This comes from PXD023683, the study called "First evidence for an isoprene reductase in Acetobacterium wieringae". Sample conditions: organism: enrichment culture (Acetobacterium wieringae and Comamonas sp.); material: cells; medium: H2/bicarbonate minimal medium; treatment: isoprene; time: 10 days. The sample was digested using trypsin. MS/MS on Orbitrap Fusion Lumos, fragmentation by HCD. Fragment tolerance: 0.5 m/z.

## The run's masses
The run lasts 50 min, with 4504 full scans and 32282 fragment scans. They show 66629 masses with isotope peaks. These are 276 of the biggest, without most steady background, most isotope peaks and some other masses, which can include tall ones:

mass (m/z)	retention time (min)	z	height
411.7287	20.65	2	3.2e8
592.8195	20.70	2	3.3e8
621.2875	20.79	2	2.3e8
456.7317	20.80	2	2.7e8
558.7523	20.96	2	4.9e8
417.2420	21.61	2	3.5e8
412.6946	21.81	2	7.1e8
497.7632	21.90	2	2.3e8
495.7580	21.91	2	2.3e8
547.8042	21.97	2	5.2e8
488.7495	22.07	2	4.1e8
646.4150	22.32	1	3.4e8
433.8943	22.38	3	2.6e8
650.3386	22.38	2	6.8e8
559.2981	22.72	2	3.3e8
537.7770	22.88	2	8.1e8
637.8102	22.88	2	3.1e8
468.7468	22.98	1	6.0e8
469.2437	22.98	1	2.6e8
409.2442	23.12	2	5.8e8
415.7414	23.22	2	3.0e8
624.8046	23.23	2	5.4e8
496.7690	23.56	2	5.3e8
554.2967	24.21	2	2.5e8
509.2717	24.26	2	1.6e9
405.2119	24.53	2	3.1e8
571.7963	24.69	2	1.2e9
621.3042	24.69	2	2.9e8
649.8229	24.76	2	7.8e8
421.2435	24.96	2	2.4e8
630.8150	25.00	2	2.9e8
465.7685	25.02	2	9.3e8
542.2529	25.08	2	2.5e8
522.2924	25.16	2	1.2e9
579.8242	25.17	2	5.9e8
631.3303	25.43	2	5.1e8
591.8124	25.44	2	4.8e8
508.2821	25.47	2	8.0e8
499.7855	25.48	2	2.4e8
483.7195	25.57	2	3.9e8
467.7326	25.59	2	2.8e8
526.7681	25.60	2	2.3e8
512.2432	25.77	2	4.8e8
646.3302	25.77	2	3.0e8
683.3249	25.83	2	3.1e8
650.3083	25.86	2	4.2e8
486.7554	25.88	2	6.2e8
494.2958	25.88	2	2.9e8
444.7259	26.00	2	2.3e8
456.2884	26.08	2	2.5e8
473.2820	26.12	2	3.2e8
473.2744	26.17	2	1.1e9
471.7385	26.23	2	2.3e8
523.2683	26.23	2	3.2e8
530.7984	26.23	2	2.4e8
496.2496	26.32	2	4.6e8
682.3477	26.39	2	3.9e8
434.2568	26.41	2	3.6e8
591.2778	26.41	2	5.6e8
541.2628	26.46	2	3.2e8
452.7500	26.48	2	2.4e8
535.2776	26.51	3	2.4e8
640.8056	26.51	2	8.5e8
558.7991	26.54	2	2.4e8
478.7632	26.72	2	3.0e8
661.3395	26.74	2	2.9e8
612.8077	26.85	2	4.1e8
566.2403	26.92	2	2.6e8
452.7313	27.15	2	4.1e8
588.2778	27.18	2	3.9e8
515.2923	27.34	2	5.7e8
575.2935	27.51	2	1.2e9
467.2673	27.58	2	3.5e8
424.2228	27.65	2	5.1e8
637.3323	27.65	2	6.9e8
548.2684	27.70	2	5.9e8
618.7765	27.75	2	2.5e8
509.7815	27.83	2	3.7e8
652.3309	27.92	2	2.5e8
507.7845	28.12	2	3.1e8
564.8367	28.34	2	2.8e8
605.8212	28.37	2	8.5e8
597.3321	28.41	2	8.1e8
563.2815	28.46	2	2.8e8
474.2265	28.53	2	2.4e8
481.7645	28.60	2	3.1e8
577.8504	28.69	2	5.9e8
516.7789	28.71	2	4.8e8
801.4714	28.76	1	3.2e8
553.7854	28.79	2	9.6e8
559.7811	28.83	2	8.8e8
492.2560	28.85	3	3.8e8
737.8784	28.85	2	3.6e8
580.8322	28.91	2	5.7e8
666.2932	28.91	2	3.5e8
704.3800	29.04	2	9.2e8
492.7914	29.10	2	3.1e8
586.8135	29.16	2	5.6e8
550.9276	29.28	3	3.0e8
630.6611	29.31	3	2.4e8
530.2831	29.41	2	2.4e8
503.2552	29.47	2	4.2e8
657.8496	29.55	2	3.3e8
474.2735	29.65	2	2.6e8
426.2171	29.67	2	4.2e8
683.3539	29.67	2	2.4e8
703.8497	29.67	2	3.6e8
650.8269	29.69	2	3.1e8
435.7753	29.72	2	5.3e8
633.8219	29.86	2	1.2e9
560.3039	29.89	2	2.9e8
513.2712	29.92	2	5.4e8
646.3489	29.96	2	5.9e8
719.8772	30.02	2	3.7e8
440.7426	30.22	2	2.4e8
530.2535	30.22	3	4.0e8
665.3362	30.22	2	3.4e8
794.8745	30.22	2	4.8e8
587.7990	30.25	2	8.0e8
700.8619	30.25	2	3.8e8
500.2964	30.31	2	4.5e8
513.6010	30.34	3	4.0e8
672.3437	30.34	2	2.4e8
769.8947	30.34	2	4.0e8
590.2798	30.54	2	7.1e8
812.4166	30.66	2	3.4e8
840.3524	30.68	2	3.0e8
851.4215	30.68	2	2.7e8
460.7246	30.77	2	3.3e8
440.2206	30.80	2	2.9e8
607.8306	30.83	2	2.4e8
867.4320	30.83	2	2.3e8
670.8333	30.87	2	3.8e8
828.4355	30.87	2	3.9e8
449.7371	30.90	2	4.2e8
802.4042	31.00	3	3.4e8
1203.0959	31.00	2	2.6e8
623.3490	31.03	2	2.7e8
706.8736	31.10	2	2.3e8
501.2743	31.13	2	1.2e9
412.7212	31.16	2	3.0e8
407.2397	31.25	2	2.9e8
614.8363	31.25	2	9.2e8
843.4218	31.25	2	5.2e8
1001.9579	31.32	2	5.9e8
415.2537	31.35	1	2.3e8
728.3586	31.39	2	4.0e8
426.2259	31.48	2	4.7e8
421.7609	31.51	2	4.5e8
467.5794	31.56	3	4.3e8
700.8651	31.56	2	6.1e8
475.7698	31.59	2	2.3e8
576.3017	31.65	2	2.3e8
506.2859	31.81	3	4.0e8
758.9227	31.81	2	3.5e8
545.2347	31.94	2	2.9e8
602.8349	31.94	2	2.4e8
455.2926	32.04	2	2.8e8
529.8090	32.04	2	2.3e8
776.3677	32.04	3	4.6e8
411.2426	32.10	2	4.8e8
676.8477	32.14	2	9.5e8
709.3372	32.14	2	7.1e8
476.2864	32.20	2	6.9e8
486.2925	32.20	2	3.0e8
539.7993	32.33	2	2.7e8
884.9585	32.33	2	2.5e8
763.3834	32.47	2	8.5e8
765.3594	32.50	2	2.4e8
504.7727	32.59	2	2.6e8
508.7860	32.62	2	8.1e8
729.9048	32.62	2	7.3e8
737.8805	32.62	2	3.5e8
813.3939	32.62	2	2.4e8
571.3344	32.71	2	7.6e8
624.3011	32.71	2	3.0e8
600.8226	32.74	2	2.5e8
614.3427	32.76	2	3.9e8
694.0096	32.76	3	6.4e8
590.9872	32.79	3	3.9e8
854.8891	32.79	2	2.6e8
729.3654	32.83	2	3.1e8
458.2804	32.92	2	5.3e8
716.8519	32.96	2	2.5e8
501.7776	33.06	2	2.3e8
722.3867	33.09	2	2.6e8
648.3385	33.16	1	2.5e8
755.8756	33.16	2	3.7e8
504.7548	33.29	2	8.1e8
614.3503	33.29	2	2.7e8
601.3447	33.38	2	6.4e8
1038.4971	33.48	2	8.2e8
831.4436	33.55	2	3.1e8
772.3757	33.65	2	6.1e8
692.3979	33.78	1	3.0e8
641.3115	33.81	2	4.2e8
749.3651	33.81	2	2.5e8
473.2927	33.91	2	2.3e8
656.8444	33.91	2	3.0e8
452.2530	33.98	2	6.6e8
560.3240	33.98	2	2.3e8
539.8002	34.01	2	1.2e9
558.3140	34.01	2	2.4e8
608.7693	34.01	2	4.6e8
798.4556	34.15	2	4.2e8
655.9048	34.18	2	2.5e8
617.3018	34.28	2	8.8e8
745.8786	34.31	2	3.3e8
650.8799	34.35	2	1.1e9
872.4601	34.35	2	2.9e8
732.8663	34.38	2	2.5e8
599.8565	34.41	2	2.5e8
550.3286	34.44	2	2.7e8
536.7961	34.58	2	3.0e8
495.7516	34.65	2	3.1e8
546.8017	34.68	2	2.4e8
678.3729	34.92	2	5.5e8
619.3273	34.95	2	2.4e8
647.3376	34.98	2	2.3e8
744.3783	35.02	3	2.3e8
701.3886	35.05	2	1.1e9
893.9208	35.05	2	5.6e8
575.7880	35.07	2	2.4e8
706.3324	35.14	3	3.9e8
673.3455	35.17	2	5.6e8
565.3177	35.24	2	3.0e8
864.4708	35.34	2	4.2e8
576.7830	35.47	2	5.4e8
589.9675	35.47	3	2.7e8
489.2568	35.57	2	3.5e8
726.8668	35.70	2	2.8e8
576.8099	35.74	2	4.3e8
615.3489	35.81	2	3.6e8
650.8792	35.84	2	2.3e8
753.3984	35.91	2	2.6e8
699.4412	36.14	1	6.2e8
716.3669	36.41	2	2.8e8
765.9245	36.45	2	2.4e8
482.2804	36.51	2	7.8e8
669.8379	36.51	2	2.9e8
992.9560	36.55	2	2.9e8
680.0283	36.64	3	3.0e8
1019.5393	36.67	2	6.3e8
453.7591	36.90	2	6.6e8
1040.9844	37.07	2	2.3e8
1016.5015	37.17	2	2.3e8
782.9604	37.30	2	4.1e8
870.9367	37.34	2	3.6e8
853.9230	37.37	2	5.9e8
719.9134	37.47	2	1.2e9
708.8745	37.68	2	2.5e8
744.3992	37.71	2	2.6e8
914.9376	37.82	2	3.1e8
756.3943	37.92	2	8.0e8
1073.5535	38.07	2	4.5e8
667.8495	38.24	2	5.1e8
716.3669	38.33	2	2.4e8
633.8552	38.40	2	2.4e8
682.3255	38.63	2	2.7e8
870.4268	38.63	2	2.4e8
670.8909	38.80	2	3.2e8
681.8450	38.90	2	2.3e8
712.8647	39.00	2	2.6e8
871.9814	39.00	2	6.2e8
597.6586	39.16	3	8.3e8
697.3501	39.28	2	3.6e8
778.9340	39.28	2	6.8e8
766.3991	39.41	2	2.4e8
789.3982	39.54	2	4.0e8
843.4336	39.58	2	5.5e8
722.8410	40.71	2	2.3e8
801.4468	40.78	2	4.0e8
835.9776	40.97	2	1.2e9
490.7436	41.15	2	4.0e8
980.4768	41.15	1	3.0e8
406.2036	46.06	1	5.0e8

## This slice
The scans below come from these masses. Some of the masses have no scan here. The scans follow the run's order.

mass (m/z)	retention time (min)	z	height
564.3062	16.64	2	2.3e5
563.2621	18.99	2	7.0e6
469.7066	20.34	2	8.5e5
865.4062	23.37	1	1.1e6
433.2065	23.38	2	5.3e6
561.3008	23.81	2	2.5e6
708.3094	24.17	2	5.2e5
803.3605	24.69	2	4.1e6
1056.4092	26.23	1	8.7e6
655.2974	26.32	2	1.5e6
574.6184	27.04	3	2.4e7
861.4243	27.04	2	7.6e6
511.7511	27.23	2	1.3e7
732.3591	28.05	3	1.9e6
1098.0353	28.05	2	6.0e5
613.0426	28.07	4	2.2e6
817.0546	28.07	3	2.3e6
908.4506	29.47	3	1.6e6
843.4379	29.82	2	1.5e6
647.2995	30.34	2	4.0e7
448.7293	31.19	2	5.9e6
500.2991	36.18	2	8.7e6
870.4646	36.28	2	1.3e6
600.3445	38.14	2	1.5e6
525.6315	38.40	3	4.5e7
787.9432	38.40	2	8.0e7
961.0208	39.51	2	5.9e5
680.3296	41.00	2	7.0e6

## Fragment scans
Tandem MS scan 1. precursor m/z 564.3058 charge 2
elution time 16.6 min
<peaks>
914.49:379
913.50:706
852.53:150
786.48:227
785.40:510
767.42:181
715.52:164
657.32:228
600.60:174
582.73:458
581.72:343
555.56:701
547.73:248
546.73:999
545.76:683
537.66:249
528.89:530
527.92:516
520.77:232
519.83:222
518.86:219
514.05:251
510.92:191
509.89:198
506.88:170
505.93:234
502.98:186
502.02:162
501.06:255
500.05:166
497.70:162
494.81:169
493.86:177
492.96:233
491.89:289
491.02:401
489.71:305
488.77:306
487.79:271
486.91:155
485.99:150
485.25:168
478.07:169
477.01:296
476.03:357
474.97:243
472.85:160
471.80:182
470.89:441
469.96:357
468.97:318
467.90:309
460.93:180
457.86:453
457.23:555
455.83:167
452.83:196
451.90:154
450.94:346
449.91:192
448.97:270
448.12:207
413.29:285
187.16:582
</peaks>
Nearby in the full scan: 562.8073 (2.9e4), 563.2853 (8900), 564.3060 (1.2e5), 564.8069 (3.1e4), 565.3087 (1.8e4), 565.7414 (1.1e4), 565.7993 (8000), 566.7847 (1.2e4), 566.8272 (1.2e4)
Assigned peaks: 913.50 = y7; 555.56 = prec-H2O 2+; 187.16 = a2; 457.23 = y7 2+; 785.40 = y6; 914.49 = y7 iso1; 413.29 = y3; 514.05 = y8 2+; 657.32 = y5; 786.48 = y6 iso1; 767.42 = y6-H2O; 715.52 = b6; 852.53 = b7
Top candidate: TIKKEDHEK (0.99)

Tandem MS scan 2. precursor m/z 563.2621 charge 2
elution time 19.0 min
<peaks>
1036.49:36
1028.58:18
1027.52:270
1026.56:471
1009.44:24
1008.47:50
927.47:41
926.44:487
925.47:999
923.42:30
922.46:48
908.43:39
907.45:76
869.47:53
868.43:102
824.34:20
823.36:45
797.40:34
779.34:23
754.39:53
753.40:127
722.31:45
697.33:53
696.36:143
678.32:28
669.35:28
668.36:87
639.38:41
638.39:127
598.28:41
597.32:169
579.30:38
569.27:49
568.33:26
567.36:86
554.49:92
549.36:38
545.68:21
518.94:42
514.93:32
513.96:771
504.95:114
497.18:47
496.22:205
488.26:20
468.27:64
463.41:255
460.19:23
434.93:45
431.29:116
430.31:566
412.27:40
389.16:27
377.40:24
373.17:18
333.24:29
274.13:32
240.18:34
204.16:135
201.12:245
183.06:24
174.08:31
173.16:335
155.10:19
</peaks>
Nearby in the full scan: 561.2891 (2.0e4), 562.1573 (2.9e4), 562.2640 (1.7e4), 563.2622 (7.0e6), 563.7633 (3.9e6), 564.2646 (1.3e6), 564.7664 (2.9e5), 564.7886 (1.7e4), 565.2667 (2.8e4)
Assigned peaks: 925.47 = y9; 513.96 = y10 2+; 430.31 = y4; 926.44 = y9 iso1; 1026.56 = y10; 173.16 = a2; 1027.52 = y10 iso1; 463.41 = y9 2+; 201.12 = b2; 696.36 = b7; 204.16 = y2; 753.40 = y7; 638.39 = y6; 431.29 = y4 iso1; 504.95 = y10-H2O 2+; 868.43 = y8; 554.49 = prec-H2O 2+; 668.36 = a7; 567.36 = y5; 907.45 = y9-H2O; 869.47 = y8 iso1; 754.39 = y7 iso1; 697.33 = b7 iso1; 1008.47 = y10-H2O; 922.46 = b9; 434.93 = y8 2+; 639.38 = y6 iso1; 412.27 = y4-H2O; 549.36 = y5-H2O; 240.18 = b3-H2O; 923.42 = b9 iso1; 333.24 = y3; 678.32 = b7-H2O; 568.33 = y5 iso1; 377.40 = y7 2+; 488.26 = b5; 373.17 = b4
Top candidate: VTGDDAHPEGK (0.99)

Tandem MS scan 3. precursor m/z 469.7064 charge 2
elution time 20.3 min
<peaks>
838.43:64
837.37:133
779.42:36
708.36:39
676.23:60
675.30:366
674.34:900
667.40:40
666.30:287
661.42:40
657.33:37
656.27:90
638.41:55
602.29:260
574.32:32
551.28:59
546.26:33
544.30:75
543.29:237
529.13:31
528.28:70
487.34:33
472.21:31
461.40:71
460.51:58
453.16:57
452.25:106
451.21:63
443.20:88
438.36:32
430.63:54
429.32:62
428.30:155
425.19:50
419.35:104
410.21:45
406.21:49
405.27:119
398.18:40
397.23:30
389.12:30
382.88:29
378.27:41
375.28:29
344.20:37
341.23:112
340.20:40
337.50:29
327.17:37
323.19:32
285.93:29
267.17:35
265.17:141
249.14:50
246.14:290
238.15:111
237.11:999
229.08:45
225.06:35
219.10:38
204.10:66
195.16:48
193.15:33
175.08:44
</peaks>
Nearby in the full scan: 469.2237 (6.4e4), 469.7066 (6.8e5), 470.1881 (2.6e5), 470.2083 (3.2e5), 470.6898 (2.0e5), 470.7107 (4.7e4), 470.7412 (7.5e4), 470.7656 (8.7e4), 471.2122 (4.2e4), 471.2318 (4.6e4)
Assigned peaks: 237.11 = a2; 674.34 = y6; 675.30 = y6 iso1; 543.29 = y5; 428.30 = y4; 265.17 = b2; 837.37 = y7; 341.23 = y3; 419.35 = y7 2+; 656.27 = y6-H2O; 544.30 = y5 iso1; 204.10 = y2; 838.43 = y7 iso1; 429.32 = y4 iso1; 378.27 = b3-H2O; 323.19 = y3-H2O
Top candidate: TYMDSHGK (0.99)

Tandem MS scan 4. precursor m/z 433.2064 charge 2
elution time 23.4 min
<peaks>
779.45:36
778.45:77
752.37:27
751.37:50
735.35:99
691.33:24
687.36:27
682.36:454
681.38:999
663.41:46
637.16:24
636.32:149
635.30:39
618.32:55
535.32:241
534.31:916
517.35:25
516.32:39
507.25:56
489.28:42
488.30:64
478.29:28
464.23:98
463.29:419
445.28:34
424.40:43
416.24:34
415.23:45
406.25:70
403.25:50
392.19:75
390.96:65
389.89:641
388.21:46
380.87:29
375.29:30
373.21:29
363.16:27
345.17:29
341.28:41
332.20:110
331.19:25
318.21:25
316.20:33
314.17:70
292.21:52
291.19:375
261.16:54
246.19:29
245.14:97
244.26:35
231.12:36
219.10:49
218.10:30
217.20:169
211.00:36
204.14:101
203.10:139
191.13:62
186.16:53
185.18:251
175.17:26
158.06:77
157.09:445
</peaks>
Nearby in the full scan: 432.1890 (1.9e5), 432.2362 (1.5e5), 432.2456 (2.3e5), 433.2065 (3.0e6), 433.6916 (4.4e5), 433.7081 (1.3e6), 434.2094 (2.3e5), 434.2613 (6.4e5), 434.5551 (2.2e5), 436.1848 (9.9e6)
Assigned peaks: 681.38 = y7; 534.31 = y6; 389.89 = y8 2+; 682.36 = y7 iso1; 157.09 = a2; 463.29 = y5; 291.19 = y3; 185.18 = b2; 535.32 = y6 iso1; 332.20 = b3; 204.14 = y2; 464.23 = y5 iso1; 778.45 = y8; 314.17 = b3-H2O; 406.25 = y4; 403.25 = b4; 388.21 = y4-H2O; 663.41 = y7-H2O; 516.32 = y6-H2O; 779.45 = y8 iso1; 445.28 = y5-H2O; 375.29 = a4
Top candidate: SPFAGDSGK (0.99)

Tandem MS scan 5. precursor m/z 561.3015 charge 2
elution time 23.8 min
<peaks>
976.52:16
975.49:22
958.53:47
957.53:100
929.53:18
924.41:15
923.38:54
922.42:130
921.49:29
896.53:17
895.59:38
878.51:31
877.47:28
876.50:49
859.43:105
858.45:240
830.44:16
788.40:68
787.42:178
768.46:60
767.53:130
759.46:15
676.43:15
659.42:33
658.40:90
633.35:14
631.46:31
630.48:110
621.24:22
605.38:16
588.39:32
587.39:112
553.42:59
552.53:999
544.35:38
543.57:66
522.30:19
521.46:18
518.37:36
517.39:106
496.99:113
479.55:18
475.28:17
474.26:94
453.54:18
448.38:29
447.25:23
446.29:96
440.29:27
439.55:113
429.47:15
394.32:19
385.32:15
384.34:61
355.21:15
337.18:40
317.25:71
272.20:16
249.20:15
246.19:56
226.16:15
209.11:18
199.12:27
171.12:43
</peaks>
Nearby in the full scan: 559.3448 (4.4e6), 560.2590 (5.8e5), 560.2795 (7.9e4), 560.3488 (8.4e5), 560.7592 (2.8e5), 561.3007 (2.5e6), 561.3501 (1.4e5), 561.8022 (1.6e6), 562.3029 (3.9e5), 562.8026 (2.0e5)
Assigned peaks: 552.53 = prec-H2O 2+; 858.45 = b8-H2O; 787.42 = b7-H2O; 767.53 = y7; 496.99 = y9 2+; 439.55 = y8-H2O 2+; 587.39 = b5-H2O; 630.48 = y6; 517.39 = y5; 957.53 = b9-H2O; 446.29 = y4; 474.26 = b4-H2O; 658.40 = b6-H2O; 317.25 = y3; 384.34 = y7 2+; 768.46 = y7 iso1; 246.19 = y2; 876.50 = b8; 337.18 = b3-H2O; 895.59 = y8; 518.37 = y5 iso1; 878.51 = y8-NH3; 631.46 = y6 iso1; 448.38 = y8 2+; 199.12 = a2; 447.25 = y4 iso1; 896.53 = y8 iso1; 605.38 = b5; 676.43 = b6
Top candidate: EPQHLAEAVK (0.99)

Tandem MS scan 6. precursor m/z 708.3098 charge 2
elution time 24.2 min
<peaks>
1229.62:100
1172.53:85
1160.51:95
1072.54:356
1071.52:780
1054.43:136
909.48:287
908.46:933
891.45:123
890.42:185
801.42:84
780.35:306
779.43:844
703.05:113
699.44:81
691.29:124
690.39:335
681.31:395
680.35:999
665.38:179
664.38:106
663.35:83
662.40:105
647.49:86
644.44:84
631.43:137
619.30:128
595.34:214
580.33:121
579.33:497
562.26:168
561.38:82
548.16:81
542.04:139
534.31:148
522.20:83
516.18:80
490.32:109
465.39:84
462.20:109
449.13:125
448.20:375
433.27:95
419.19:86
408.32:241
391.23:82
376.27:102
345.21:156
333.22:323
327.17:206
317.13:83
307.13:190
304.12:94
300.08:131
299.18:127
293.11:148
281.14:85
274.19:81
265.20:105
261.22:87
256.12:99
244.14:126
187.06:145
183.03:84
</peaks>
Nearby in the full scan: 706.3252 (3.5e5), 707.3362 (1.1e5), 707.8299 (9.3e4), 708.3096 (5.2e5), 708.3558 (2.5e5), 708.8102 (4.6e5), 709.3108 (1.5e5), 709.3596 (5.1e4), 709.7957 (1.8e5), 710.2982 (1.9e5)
Assigned peaks: 680.35 = y6; 908.46 = y8; 779.43 = y7; 1071.52 = y9; 579.33 = y5; 681.31 = y6 iso1; 1072.54 = y9 iso1; 780.35 = y7 iso1; 909.48 = y8 iso1; 408.32 = y3; 327.17 = b4-H2O; 307.13 = y2; 890.42 = y8-H2O; 562.26 = y5-NH3; 345.21 = b4; 187.06 = b2; 619.30 = b6-H2O; 244.14 = b3; 580.33 = y5 iso1; 490.32 = b5-H2O; 1229.62 = y11; 1172.53 = y10; 317.13 = a4; 522.20 = y4; 391.23 = y3-NH3; 699.44 = prec-H2O 2+
Top candidate: ADGTYEVTGNTC(+57.02)K (0.99)

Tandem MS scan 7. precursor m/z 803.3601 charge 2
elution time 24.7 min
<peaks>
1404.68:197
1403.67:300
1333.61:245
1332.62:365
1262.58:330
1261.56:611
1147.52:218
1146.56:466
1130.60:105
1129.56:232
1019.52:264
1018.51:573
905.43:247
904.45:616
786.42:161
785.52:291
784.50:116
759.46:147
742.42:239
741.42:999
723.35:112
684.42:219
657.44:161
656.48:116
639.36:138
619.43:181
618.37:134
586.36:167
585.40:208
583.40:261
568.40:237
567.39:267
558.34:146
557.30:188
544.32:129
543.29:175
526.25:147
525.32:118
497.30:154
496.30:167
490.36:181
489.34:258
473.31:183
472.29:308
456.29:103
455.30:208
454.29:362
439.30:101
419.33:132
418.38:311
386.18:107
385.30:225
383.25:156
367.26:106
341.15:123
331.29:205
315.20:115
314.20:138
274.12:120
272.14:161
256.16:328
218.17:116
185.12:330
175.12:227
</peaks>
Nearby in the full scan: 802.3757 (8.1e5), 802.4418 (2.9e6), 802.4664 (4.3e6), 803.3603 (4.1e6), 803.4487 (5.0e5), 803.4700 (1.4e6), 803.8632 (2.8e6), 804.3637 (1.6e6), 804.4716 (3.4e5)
Assigned peaks: 741.42 = y7; 904.45 = y8; 1261.56 = y11; 1018.51 = y9; 1146.56 = y10; 1332.62 = y12; 185.12 = b2-H2O; 1262.58 = y11 iso1; 256.16 = b3-H2O; 1403.67 = y13; 1019.52 = y9 iso1; 583.40 = y5; 1333.61 = y12 iso1; 742.42 = y7 iso1; 1129.56 = y10-NH3; 175.12 = y1 or a2; 684.42 = y6; 1147.52 = y10 iso1; 1404.68 = y13 iso1; 526.25 = y4; 274.12 = b3; 723.35 = y7-H2O; 1130.60 = y10-NH3 iso1; 439.30 = y3
Top candidate: TTAADQNYGTGSYTR (0.99)

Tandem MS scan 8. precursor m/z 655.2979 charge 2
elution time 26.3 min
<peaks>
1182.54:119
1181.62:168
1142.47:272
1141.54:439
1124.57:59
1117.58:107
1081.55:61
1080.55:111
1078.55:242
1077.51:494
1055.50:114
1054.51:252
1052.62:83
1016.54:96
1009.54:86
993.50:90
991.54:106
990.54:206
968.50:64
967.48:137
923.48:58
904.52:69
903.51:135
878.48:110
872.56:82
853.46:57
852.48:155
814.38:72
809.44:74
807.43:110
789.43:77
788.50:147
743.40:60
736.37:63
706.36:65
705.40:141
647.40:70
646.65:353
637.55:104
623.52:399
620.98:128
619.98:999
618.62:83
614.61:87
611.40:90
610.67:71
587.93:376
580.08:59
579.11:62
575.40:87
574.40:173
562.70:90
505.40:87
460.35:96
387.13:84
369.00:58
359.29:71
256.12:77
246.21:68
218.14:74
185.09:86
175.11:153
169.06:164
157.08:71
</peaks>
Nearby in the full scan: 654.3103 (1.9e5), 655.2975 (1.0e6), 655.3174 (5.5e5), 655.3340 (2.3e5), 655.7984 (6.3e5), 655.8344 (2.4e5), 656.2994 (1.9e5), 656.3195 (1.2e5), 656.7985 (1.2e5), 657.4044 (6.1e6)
Assigned peaks: 619.98 = y11 2+; 1141.54 = y10; 646.65 = prec-H2O 2+; 1142.47 = y10 iso1; 1054.51 = y9; 574.40 = y5; 169.06 = b2; 852.48 = y7; 175.11 = y1; 705.40 = y6; 967.48 = y8; 1055.50 = y9 iso1; 1117.58 = b11-H2O; 460.35 = y4; 575.40 = y5 iso1; 256.12 = b3; 359.29 = y3; 157.08 = y1-H2O; 246.21 = y2; 706.36 = y6 iso1; 968.50 = y8 iso1; 736.37 = b7; 1124.57 = y10-NH3; 923.48 = a9; 853.46 = y7 iso1
Top candidate: APSSDM(+15.99)MNTLAR (0.95)

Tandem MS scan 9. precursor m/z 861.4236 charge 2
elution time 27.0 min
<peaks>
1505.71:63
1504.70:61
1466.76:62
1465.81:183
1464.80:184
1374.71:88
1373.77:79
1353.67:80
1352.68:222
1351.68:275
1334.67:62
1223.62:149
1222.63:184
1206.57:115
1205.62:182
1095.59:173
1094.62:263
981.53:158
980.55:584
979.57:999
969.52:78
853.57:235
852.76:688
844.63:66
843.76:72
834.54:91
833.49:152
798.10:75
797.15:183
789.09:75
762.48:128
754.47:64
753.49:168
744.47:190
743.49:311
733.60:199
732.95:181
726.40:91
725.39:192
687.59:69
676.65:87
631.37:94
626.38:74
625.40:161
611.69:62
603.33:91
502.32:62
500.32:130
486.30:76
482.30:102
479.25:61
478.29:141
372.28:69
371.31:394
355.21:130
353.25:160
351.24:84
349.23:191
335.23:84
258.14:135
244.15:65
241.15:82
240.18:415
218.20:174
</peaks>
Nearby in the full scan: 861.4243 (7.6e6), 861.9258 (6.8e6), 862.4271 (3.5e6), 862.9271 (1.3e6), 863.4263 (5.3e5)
Assigned peaks: 979.57 = y8; 852.76 = prec-H2O 2+; 980.55 = y8 iso1; 240.18 = b2-H2O; 371.31 = b3; 743.49 = b6; 1351.68 = y11; 1094.62 = y9; 1352.68 = y11 iso1; 725.39 = b6-H2O; 349.23 = y3; 744.47 = b6 iso1; 1222.63 = y10; 1464.80 = y12; 797.15 = y13 2+; 1465.81 = y12 iso1; 1205.62 = y10-NH3; 732.95 = y12 2+; 218.20 = y2; 1095.59 = y9 iso1; 753.49 = y6; 625.40 = y5; 353.25 = b3-H2O; 1223.62 = y10 iso1; 478.29 = y4; 258.14 = b2; 500.32 = b4; 1206.57 = y10-NH3 iso1; 482.30 = b4-H2O; 676.65 = y11 2+; 1373.77 = b11; 969.52 = b8; 626.38 = y5 iso1; 372.28 = b3 iso1; 687.59 = b11 2+; 754.47 = y6 iso1; 1505.71 = b12 iso1; 1334.67 = y11-NH3; 479.25 = y4 iso1; 1504.70 = b12
Top candidate: EKLEQDPEKFEMAK (0.99)

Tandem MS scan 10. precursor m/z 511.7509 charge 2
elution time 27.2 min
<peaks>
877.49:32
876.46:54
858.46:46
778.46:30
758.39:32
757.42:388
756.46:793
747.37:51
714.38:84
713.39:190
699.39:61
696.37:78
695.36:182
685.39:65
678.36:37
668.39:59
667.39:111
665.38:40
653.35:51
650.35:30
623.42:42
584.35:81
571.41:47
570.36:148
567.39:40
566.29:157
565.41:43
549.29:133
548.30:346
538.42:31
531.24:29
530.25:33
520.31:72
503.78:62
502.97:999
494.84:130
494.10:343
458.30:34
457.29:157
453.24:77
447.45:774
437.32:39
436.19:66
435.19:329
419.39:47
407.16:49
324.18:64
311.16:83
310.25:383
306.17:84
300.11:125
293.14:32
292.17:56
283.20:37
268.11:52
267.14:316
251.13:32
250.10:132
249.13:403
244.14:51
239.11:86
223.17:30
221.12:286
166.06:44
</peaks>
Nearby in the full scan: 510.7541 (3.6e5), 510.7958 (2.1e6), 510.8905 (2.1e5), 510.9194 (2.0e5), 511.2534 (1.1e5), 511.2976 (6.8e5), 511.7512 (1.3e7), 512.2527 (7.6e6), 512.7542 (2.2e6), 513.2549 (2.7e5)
Assigned peaks: 502.97 = prec-H2O 2+; 756.46 = y6; 447.45 = y7 2+; 249.13 = b2-H2O; 757.42 = y6 iso1; 310.25 = y2; 548.30 = b5-H2O; 435.19 = b4-H2O; 267.14 = b2; 713.39 = b6; 695.36 = b6-H2O; 566.29 = b5; 457.29 = y3; 570.36 = y4; 549.29 = b5-H2O iso1; 239.11 = a2; 306.17 = b3-H2O; 714.38 = b6 iso1; 696.37 = b6-H2O iso1; 453.24 = b4; 436.19 = b4-H2O iso1; 685.39 = a6; 324.18 = b3; 699.39 = y5; 292.17 = y2-H2O; 571.41 = y4 iso1; 858.46 = b7-H2O; 567.39 = b5 iso1; 458.30 = y3 iso1
Top candidate: EHGELFYK (0.99)

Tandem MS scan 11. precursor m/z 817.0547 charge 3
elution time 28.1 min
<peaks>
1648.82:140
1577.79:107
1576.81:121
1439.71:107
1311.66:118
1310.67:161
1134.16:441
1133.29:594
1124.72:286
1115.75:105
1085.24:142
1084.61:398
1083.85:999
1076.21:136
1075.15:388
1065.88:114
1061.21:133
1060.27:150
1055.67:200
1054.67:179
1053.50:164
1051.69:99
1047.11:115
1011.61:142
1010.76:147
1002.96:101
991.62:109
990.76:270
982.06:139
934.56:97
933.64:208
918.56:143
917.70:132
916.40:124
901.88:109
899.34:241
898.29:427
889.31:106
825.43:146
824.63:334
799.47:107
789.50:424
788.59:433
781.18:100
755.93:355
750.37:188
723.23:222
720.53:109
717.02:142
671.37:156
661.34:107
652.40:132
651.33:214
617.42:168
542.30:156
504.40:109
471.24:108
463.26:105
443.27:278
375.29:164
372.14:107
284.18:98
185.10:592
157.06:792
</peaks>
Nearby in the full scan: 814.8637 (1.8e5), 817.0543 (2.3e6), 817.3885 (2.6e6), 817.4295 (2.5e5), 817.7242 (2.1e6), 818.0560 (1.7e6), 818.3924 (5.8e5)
Assigned peaks: 1083.85 = y20 2+; 157.06 = a2; 1133.29 = y21 2+; 185.10 = b2; 788.59 = y7 or y14 2+; 898.29 = y16 2+ or y8-H2O; 755.93 = y21 3+; 824.63 = y15 2+; 990.76 = y18 2+; 651.33 = y6; 933.64 = y17 2+; 1053.50 = y9; 1310.67 = y12; 916.40 = y8; 1576.81 = y14; 1311.66 = y12 iso1; 720.53 = y13 2+; 1577.79 = y14 iso1; 1439.71 = y13; 463.26 = y4; 284.18 = b3
Top candidate: AIVGENAFAHESGIHQHGMMANK (0.99)

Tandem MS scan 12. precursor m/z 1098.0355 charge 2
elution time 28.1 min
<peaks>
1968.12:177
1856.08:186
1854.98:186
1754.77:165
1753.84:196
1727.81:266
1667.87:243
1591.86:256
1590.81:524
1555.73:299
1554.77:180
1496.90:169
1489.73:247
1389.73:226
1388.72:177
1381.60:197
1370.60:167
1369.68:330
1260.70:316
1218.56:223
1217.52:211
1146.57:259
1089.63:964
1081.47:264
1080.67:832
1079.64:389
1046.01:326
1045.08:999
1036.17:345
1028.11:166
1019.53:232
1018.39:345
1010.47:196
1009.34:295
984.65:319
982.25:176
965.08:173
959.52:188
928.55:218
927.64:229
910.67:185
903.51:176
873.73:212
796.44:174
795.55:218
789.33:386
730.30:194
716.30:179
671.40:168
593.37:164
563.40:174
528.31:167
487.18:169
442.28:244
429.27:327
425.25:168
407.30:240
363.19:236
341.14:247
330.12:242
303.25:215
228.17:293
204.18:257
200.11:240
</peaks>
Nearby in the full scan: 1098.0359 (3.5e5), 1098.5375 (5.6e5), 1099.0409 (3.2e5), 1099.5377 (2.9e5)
Assigned peaks: 1590.81 = y14; 789.33 = y7; 1018.39 = y9; 984.65 = y17 2+; 1260.70 = y11; 228.17 = b2; 1146.57 = y10; 204.18 = y2; 1591.86 = y14 iso1; 341.14 = b3; 1489.73 = y13; 442.28 = b4; 200.11 = a2; 1019.53 = y9 iso1; 1389.73 = b12-NH3; 303.25 = y3; 1753.84 = y15; 1856.08 = y16 iso1; 1854.98 = y16; 1388.72 = y12; 903.51 = y8; 563.40 = y5; 425.25 = b4-NH3; 1754.77 = y15 iso1
Top candidate: QVITYTTQNKDNPEMEVGK (0.99)

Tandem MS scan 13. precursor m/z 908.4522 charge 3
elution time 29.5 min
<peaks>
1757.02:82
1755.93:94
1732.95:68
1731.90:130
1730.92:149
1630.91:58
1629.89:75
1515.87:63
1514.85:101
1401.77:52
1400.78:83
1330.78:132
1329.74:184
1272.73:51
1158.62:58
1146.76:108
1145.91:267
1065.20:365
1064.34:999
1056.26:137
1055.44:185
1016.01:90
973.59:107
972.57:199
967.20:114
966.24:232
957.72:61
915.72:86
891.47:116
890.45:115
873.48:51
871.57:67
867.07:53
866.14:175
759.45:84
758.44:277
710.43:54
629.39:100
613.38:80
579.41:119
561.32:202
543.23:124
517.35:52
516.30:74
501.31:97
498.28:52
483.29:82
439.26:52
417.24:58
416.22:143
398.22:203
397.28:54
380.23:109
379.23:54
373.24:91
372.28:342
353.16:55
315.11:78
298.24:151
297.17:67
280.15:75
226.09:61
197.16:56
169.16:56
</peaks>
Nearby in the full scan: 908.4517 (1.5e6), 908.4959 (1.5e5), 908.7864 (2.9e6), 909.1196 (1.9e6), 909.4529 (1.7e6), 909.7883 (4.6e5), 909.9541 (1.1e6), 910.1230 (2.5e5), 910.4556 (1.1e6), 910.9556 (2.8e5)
Assigned peaks: 1064.34 = y20 2+; 372.28 = y3; 758.44 = y6; 1145.91 = y21 2+; 966.24 = y18 2+; 972.57 = y8; 1329.74 = y12; 866.14 = y16 2+; 1730.92 = y16; 416.22 = b5-H2O; 1330.78 = y12 iso1; 1731.90 = y16 iso1; 973.59 = y8 iso1; 1514.85 = y14; 629.39 = y5; 501.31 = y4; 373.24 = y3 iso1; 1016.01 = y19 2+; 915.72 = y17 2+; 759.45 = y6 iso1; 1400.78 = y13; 483.29 = y4-H2O; 1629.89 = y15; 871.57 = y7; 1515.87 = y14 iso1; 1630.91 = y15 iso1; 1158.62 = y10; 397.28 = b8 2+; 1401.77 = y13 iso1; 1272.73 = y11
Top candidate: SGSTTYPVTVTDNAGNSVTIEKEPQK (0.99)

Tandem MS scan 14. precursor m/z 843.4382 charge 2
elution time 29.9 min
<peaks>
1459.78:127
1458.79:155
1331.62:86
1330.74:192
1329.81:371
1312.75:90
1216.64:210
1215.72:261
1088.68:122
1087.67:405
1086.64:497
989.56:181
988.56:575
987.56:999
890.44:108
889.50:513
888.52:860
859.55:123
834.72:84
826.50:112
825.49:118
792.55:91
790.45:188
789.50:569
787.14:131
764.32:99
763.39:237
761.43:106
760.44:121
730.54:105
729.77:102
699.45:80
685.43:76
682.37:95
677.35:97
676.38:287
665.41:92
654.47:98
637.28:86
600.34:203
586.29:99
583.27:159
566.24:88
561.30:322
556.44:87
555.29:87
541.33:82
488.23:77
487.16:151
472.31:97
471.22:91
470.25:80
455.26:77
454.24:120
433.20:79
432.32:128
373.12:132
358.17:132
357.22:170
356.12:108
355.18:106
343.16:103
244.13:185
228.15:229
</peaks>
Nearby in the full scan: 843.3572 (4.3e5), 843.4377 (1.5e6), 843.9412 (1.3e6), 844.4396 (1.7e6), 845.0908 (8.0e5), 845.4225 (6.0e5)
Assigned peaks: 987.56 = y8; 888.52 = y7; 988.56 = y8 iso1; 789.50 = y6; 889.50 = y7 iso1; 1086.64 = y9; 1087.67 = y9 iso1; 1329.81 = y11; 561.30 = y4; 676.38 = y5; 1215.72 = y10; 228.15 = b2; 1216.64 = y10 iso1; 600.34 = b5; 1330.74 = y11 iso1; 790.45 = y6 iso1; 357.22 = b3; 583.27 = b5-NH3; 1458.79 = y12; 787.14 = y13 2+; 432.32 = y3; 1459.78 = y12 iso1; 454.24 = b4-NH3; 677.35 = y5 iso1; 682.37 = b6-NH3; 665.41 = y11 2+; 471.22 = b4; 1312.75 = y11-NH3; 834.72 = prec-H2O 2+; 699.45 = b6
Top candidate: LNENEVVVLDEERK (0.99)

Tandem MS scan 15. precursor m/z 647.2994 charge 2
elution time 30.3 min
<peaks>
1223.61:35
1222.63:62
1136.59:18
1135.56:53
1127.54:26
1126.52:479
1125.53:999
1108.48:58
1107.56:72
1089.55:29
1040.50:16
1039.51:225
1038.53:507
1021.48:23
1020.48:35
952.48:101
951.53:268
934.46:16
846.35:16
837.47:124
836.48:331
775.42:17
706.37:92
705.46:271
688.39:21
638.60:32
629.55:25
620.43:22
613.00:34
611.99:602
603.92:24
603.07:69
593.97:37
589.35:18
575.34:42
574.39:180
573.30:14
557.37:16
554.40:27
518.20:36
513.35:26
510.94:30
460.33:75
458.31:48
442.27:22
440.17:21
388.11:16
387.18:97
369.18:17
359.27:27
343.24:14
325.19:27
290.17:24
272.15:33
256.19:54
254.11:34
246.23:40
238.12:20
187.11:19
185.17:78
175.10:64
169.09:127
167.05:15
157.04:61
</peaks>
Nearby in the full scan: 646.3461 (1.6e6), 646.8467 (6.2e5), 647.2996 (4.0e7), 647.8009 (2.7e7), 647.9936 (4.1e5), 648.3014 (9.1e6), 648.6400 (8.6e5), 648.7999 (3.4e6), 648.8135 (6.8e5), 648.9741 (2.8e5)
Relative to scan 8, the neutral mass is about 16.00 Da lighter. The peaks in common include that scan's b2, b3, y1, y2, y3, y4, y5 and y6. Shifted by that mass, divided by the ion's charge: scan 8's y7 to 836.48, y8 to 951.53, y9 to 1038.53, y10 to 1125.53, y11 2+ to 611.99.
Assigned peaks: 1125.53 = y10; 611.99 = y11 2+; 1038.53 = y9; 1126.52 = y10 iso1; 836.48 = y7; 705.46 = y6; 951.53 = y8; 1039.51 = y9 iso1; 574.39 = y5; 169.09 = b2; 837.47 = y7 iso1; 952.48 = y8 iso1; 706.37 = y6 iso1; 460.33 = y4; 1107.56 = y10-H2O; 175.10 = y1; 1222.63 = y11; 256.19 = b3; 458.31 = b5; 575.34 = y5 iso1; 246.23 = y2; 1223.61 = y11 iso1; 359.27 = y3; 325.19 = b4-H2O; 442.27 = y4-H2O; 688.39 = y6-NH3; 440.17 = b5-H2O; 238.12 = b3-H2O; 589.35 = b6; 557.37 = y5-NH3; 343.24 = b4
Top candidate: APSSDMMNTLAR (0.99)

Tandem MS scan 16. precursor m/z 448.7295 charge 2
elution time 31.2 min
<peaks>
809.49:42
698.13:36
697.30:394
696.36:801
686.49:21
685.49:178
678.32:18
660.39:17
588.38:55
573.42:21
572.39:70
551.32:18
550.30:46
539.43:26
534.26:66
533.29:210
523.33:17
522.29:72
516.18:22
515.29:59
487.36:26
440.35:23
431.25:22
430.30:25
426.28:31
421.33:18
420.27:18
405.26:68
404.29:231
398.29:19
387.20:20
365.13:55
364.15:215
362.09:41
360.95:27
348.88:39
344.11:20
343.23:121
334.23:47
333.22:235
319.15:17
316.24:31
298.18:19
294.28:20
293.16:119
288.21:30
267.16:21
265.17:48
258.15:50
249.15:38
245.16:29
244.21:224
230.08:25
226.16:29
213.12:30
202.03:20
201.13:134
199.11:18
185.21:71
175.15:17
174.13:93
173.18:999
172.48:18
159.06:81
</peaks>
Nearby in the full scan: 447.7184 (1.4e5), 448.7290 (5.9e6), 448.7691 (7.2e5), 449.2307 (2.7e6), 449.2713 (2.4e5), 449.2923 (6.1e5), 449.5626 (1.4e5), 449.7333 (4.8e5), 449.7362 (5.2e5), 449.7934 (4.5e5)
Assigned peaks: 173.18 = a2; 696.36 = y5; 697.30 = y5 iso1; 333.22 = y2; 404.29 = y3; 364.15 = b3; 533.29 = y4; 201.13 = b2; 159.06 = imm. W; 534.26 = y4 iso1; 515.29 = y4-H2O; 365.13 = b3 iso1; 809.49 = y6; 316.24 = y2-NH3; 267.16 = y4 2+; 387.20 = y3-NH3; 678.32 = y5-H2O
Top candidate: SLYEAWK (0.85); alternatively another sequence or form (0.15)

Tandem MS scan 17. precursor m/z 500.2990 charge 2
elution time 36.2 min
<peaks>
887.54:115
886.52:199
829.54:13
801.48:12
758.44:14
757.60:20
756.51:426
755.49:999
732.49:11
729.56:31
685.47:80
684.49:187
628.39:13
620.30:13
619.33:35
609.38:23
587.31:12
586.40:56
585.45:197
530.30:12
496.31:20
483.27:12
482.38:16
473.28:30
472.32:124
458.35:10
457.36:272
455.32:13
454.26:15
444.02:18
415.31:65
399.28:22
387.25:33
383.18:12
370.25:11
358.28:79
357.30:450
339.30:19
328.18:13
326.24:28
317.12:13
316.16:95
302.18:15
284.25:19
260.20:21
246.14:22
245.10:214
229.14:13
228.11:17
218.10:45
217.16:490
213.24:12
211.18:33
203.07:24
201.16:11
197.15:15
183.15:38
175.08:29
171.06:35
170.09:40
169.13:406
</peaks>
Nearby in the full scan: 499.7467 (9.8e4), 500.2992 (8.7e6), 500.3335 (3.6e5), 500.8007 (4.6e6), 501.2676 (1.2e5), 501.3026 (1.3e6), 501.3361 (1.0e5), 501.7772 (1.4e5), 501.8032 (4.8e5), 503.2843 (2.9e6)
Assigned peaks: 755.49 = y7; 217.16 = a2; 357.30 = y3; 756.51 = y7 iso1; 245.10 = b2; 886.52 = y8; 585.45 = y5; 684.49 = y6; 472.32 = y4; 887.54 = y8 iso1; 316.16 = b3; 685.47 = y6 iso1; 358.28 = y3 iso1; 415.31 = b4; 586.40 = y5 iso1; 387.25 = a4; 473.28 = y4 iso1; 260.20 = y2
Top candidate: LMAVIDPLK (0.99)

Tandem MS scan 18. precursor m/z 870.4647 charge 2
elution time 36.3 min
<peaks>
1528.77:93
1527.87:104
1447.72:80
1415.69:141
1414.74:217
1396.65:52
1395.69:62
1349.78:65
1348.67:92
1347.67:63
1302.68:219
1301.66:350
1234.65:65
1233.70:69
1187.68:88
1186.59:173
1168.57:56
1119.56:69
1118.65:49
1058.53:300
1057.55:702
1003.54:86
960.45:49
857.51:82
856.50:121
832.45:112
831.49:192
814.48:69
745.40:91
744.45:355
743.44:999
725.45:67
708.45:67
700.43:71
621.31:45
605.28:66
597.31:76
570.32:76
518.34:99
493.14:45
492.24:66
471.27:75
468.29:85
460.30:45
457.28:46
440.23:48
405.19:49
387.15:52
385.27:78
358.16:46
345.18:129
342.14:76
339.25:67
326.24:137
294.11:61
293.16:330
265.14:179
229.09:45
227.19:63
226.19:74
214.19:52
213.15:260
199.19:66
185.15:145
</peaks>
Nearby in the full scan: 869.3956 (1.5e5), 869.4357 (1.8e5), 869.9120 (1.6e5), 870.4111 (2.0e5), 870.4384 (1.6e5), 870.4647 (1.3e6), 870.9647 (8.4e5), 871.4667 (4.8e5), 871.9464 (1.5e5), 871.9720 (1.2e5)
Assigned peaks: 1057.55 = y9; 1301.66 = y11; 1058.53 = y9 iso1; 213.15 = b2; 1302.68 = y11 iso1; 1414.74 = y12; 831.49 = y7; 1186.59 = y10; 185.15 = a2; 1415.69 = y12 iso1; 326.24 = b3; 832.45 = y7 iso1; 1527.87 = y13; 1528.77 = y13 iso1; 1187.68 = y10 iso1; 385.27 = y3; 814.48 = y7-NH3; 1168.57 = y10-H2O; 960.45 = y8
Top candidate: IVILDEPEPYGEPLR (0.99)

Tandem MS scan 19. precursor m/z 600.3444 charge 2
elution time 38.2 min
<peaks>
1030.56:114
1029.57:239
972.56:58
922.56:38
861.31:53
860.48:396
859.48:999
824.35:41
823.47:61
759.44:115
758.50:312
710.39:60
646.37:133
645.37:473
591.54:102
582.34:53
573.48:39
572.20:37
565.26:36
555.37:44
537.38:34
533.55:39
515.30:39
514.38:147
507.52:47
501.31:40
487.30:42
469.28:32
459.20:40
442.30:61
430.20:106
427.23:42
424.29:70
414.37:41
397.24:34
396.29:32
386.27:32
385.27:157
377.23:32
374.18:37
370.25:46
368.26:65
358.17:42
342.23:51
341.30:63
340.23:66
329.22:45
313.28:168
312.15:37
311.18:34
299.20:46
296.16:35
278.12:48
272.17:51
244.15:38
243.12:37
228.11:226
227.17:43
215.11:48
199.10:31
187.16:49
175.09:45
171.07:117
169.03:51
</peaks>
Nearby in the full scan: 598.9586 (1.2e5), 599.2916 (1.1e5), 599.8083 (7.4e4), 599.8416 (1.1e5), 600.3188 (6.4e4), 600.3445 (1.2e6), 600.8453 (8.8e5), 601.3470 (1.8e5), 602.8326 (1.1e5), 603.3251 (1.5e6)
Assigned peaks: 859.48 = y7; 645.37 = y5; 860.48 = y7 iso1; 758.50 = y6; 1029.57 = y9; 228.11 = b3; 313.28 = a4; 385.27 = y3; 514.38 = y4; 646.37 = y5 iso1; 171.07 = b2; 759.44 = y6 iso1; 1030.56 = y9 iso1; 430.20 = y7 2+; 591.54 = prec-H2O 2+; 424.29 = b5-H2O; 368.26 = y3-NH3; 442.30 = b5; 972.56 = y8; 175.09 = y1; 555.37 = b6; 537.38 = b6-H2O; 386.27 = y3 iso1
Top candidate: GLGITIMEPLR (0.99)

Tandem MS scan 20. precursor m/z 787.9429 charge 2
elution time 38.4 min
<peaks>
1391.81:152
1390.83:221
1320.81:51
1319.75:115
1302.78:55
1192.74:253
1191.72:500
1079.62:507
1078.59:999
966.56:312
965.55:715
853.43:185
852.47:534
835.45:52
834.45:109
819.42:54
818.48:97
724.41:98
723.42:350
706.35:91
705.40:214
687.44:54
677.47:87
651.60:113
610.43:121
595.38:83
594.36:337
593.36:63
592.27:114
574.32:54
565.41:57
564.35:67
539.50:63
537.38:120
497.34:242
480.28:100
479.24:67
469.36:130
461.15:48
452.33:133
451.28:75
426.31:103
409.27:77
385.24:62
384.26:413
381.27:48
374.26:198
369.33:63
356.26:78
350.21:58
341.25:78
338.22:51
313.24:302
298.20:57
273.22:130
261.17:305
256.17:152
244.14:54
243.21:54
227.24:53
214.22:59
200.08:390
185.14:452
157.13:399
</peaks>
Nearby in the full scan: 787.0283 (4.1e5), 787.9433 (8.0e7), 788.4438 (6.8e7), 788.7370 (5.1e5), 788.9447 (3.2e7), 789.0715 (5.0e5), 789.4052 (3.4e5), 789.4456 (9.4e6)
Assigned peaks: 1078.59 = y9; 965.55 = y8; 852.47 = y7; 1079.62 = y9 iso1; 1191.72 = y10; 185.14 = b2; 384.26 = b4; 157.13 = a2; 723.42 = y6; 594.36 = y5; 966.56 = y8 iso1; 261.17 = y2; 1192.74 = y10 iso1; 497.34 = b5; 1390.83 = y12; 705.40 = y6-H2O or b7-H2O; 374.26 = y3; 853.43 = y7 iso1; 1391.81 = y12 iso1; 256.17 = b3; 469.36 = a5; 610.43 = b6; 537.38 = y4; 1319.75 = y11; 592.27 = b6-H2O; 651.60 = y11-H2O 2+; 834.45 = y7-H2O or b8-H2O; 480.28 = b5-NH3; 724.41 = y6 iso1; 595.38 = y5 iso1; 479.24 = b5-H2O; 385.24 = b4 iso1; 1302.78 = y11-NH3; 244.14 = y2-NH3; 243.21 = y2-H2O; 1320.81 = y11 iso1
Top candidate: AIAQILLEEGYINK (0.99)

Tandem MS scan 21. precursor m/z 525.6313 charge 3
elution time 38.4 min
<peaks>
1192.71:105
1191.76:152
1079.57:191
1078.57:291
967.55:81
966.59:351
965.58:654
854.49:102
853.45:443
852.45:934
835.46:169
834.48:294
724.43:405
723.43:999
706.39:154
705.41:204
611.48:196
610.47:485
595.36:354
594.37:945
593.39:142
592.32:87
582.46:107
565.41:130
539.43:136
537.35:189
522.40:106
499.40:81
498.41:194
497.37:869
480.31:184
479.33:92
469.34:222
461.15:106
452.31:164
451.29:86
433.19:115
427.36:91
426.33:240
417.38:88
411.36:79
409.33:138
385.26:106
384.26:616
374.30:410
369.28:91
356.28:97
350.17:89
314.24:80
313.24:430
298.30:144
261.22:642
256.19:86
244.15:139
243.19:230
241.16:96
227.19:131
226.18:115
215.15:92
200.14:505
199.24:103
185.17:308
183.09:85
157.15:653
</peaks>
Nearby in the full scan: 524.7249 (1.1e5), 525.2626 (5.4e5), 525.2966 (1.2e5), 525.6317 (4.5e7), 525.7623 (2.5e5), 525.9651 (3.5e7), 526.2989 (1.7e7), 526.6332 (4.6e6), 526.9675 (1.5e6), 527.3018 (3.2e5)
The same neutral mass as scan 20, at another charge and at about the same time. Recurring here: scan 20's y3, y4, y5, y6, y7, y8, y9 and y10.
Assigned peaks: 723.43 = y6; 594.37 = y5; 852.45 = y7; 497.37 = b5; 965.58 = y8; 157.15 = a2; 261.22 = y2; 384.26 = b4; 610.47 = b6; 853.45 = y7 iso1; 374.30 = y3; 724.43 = y6 iso1; 595.36 = y5 iso1; 966.59 = y8 iso1; 185.17 = b2; 834.48 = y7-H2O or b8-H2O; 1078.57 = y9; 243.19 = y2-H2O; 469.34 = a5; 611.48 = b6 iso1; 498.41 = b5 iso1; 1079.57 = y9 iso1; 537.35 = y4; 480.31 = b5-NH3; 1191.76 = y10; 593.39 = b6-NH3; 582.46 = a6; 385.26 = b4 iso1; 1192.71 = y10 iso1; 356.28 = y3-H2O or a4; 479.33 = b5-H2O; 256.19 = b3
Top candidate: AIAQILLEEGYINK (0.99)

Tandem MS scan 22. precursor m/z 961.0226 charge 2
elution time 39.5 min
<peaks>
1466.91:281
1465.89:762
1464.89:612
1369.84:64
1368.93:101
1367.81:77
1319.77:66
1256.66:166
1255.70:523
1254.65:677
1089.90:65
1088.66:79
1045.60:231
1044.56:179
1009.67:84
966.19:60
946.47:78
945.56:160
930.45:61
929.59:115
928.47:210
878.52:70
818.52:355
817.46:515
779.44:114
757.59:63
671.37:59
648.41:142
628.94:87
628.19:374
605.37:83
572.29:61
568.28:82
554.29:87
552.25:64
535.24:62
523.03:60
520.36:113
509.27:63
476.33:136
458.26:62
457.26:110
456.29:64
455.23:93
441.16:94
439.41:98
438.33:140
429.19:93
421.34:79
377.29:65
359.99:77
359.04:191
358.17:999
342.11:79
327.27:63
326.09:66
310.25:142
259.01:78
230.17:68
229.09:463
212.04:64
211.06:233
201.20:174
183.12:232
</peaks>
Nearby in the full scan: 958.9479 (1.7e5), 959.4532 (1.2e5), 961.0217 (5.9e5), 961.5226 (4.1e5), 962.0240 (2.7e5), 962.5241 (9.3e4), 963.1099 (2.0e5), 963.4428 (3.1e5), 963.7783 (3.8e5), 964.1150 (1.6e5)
Assigned peaks: 358.17 = b3; 1254.65 = y11; 1464.89 = y13; 1255.70 = y11 iso1; 817.46 = y7; 229.09 = b2; 628.19 = y11 2+; 211.06 = b2-H2O; 928.47 = y8-NH3; 359.04 = b3 iso1; 1044.56 = y9; 201.20 = a2; 945.56 = y8; 476.33 = y4; 929.59 = y8-NH3 iso1; 457.26 = b4; 429.19 = a4; 554.29 = b5; 605.37 = y5; 946.47 = y8 iso1; 1367.81 = y12; 377.29 = y3; 523.03 = y9 2+
Top candidate: VEEVPLPIVQPDEVMVK (0.99)

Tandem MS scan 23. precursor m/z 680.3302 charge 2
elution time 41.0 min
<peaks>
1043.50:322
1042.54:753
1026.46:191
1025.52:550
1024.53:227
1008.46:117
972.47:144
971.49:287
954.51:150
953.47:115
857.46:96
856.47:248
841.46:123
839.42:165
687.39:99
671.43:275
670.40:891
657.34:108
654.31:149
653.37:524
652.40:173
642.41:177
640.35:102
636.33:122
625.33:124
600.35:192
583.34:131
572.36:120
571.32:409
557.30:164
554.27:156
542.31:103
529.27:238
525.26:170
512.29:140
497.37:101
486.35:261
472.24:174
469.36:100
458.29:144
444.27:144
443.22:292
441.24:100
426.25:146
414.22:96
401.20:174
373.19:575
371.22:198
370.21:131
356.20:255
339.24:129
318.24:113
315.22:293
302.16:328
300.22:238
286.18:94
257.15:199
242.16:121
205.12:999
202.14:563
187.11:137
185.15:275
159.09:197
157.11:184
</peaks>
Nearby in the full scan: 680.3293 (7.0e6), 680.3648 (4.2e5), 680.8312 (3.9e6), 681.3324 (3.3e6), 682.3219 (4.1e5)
Assigned peaks: 205.12 = y2; 670.40 = b6; 1042.54 = b9; 202.14 = b2; 1025.52 = b9-NH3; 653.37 = b6-NH3; 571.32 = b5; 1043.50 = b9 iso1; 315.22 = b3; 443.22 = b4; 971.49 = b8; 185.15 = b2-NH3; 856.47 = b7; 300.22 = y3-H2O; 1024.53 = b9-H2O; 371.22 = y4-H2O; 159.09 = imm. W; 1026.46 = b9-NH3 iso1; 642.41 = a6; 652.40 = b6-H2O; 839.42 = b7-NH3; 554.27 = b5-NH3; 954.51 = b8-NH3; 654.31 = b6-NH3 iso1; 426.25 = b4-NH3; 972.47 = b8 iso1; 187.11 = y2-H2O; 572.36 = b5 iso1; 953.47 = b8-H2O; 318.24 = y3; 857.46 = b7 iso1
Top candidate: SNIQQVWDAIAD (0.99)

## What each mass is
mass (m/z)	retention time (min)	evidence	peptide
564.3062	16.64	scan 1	TIKKEDHEK
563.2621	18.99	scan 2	VTGDDAHPEGK
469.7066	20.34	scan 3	TYMDSHGK
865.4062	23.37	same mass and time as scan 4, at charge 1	SPFAGDSGK
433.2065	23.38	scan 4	SPFAGDSGK
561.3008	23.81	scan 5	EPQHLAEAVK
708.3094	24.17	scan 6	ADGTYEVTGNTC(+57.02)K
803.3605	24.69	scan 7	TTAADQNYGTGSYTR
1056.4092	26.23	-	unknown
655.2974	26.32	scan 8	APSSDM(+15.99)MNTLAR
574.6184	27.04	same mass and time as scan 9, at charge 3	EKLEQDPEKFEMAK
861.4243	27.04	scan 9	EKLEQDPEKFEMAK
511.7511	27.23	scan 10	EHGELFYK
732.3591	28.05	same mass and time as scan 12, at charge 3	QVITYTTQNKDNPEMEVGK
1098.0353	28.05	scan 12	QVITYTTQNKDNPEMEVGK
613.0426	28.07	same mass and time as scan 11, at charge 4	AIVGENAFAHESGIHQHGMMANK
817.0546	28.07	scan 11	AIVGENAFAHESGIHQHGMMANK
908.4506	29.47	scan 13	SGSTTYPVTVTDNAGNSVTIEKEPQK
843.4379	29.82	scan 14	LNENEVVVLDEERK
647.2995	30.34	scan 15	APSSDMMNTLAR
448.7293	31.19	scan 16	SLYEAWK
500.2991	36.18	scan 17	LMAVIDPLK
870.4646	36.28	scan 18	IVILDEPEPYGEPLR
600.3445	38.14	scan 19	GLGITIMEPLR
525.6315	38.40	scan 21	AIAQILLEEGYINK
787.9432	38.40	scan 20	AIAQILLEEGYINK
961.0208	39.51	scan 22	VEEVPLPIVQPDEVMVK
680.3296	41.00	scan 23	SNIQQVWDAIAD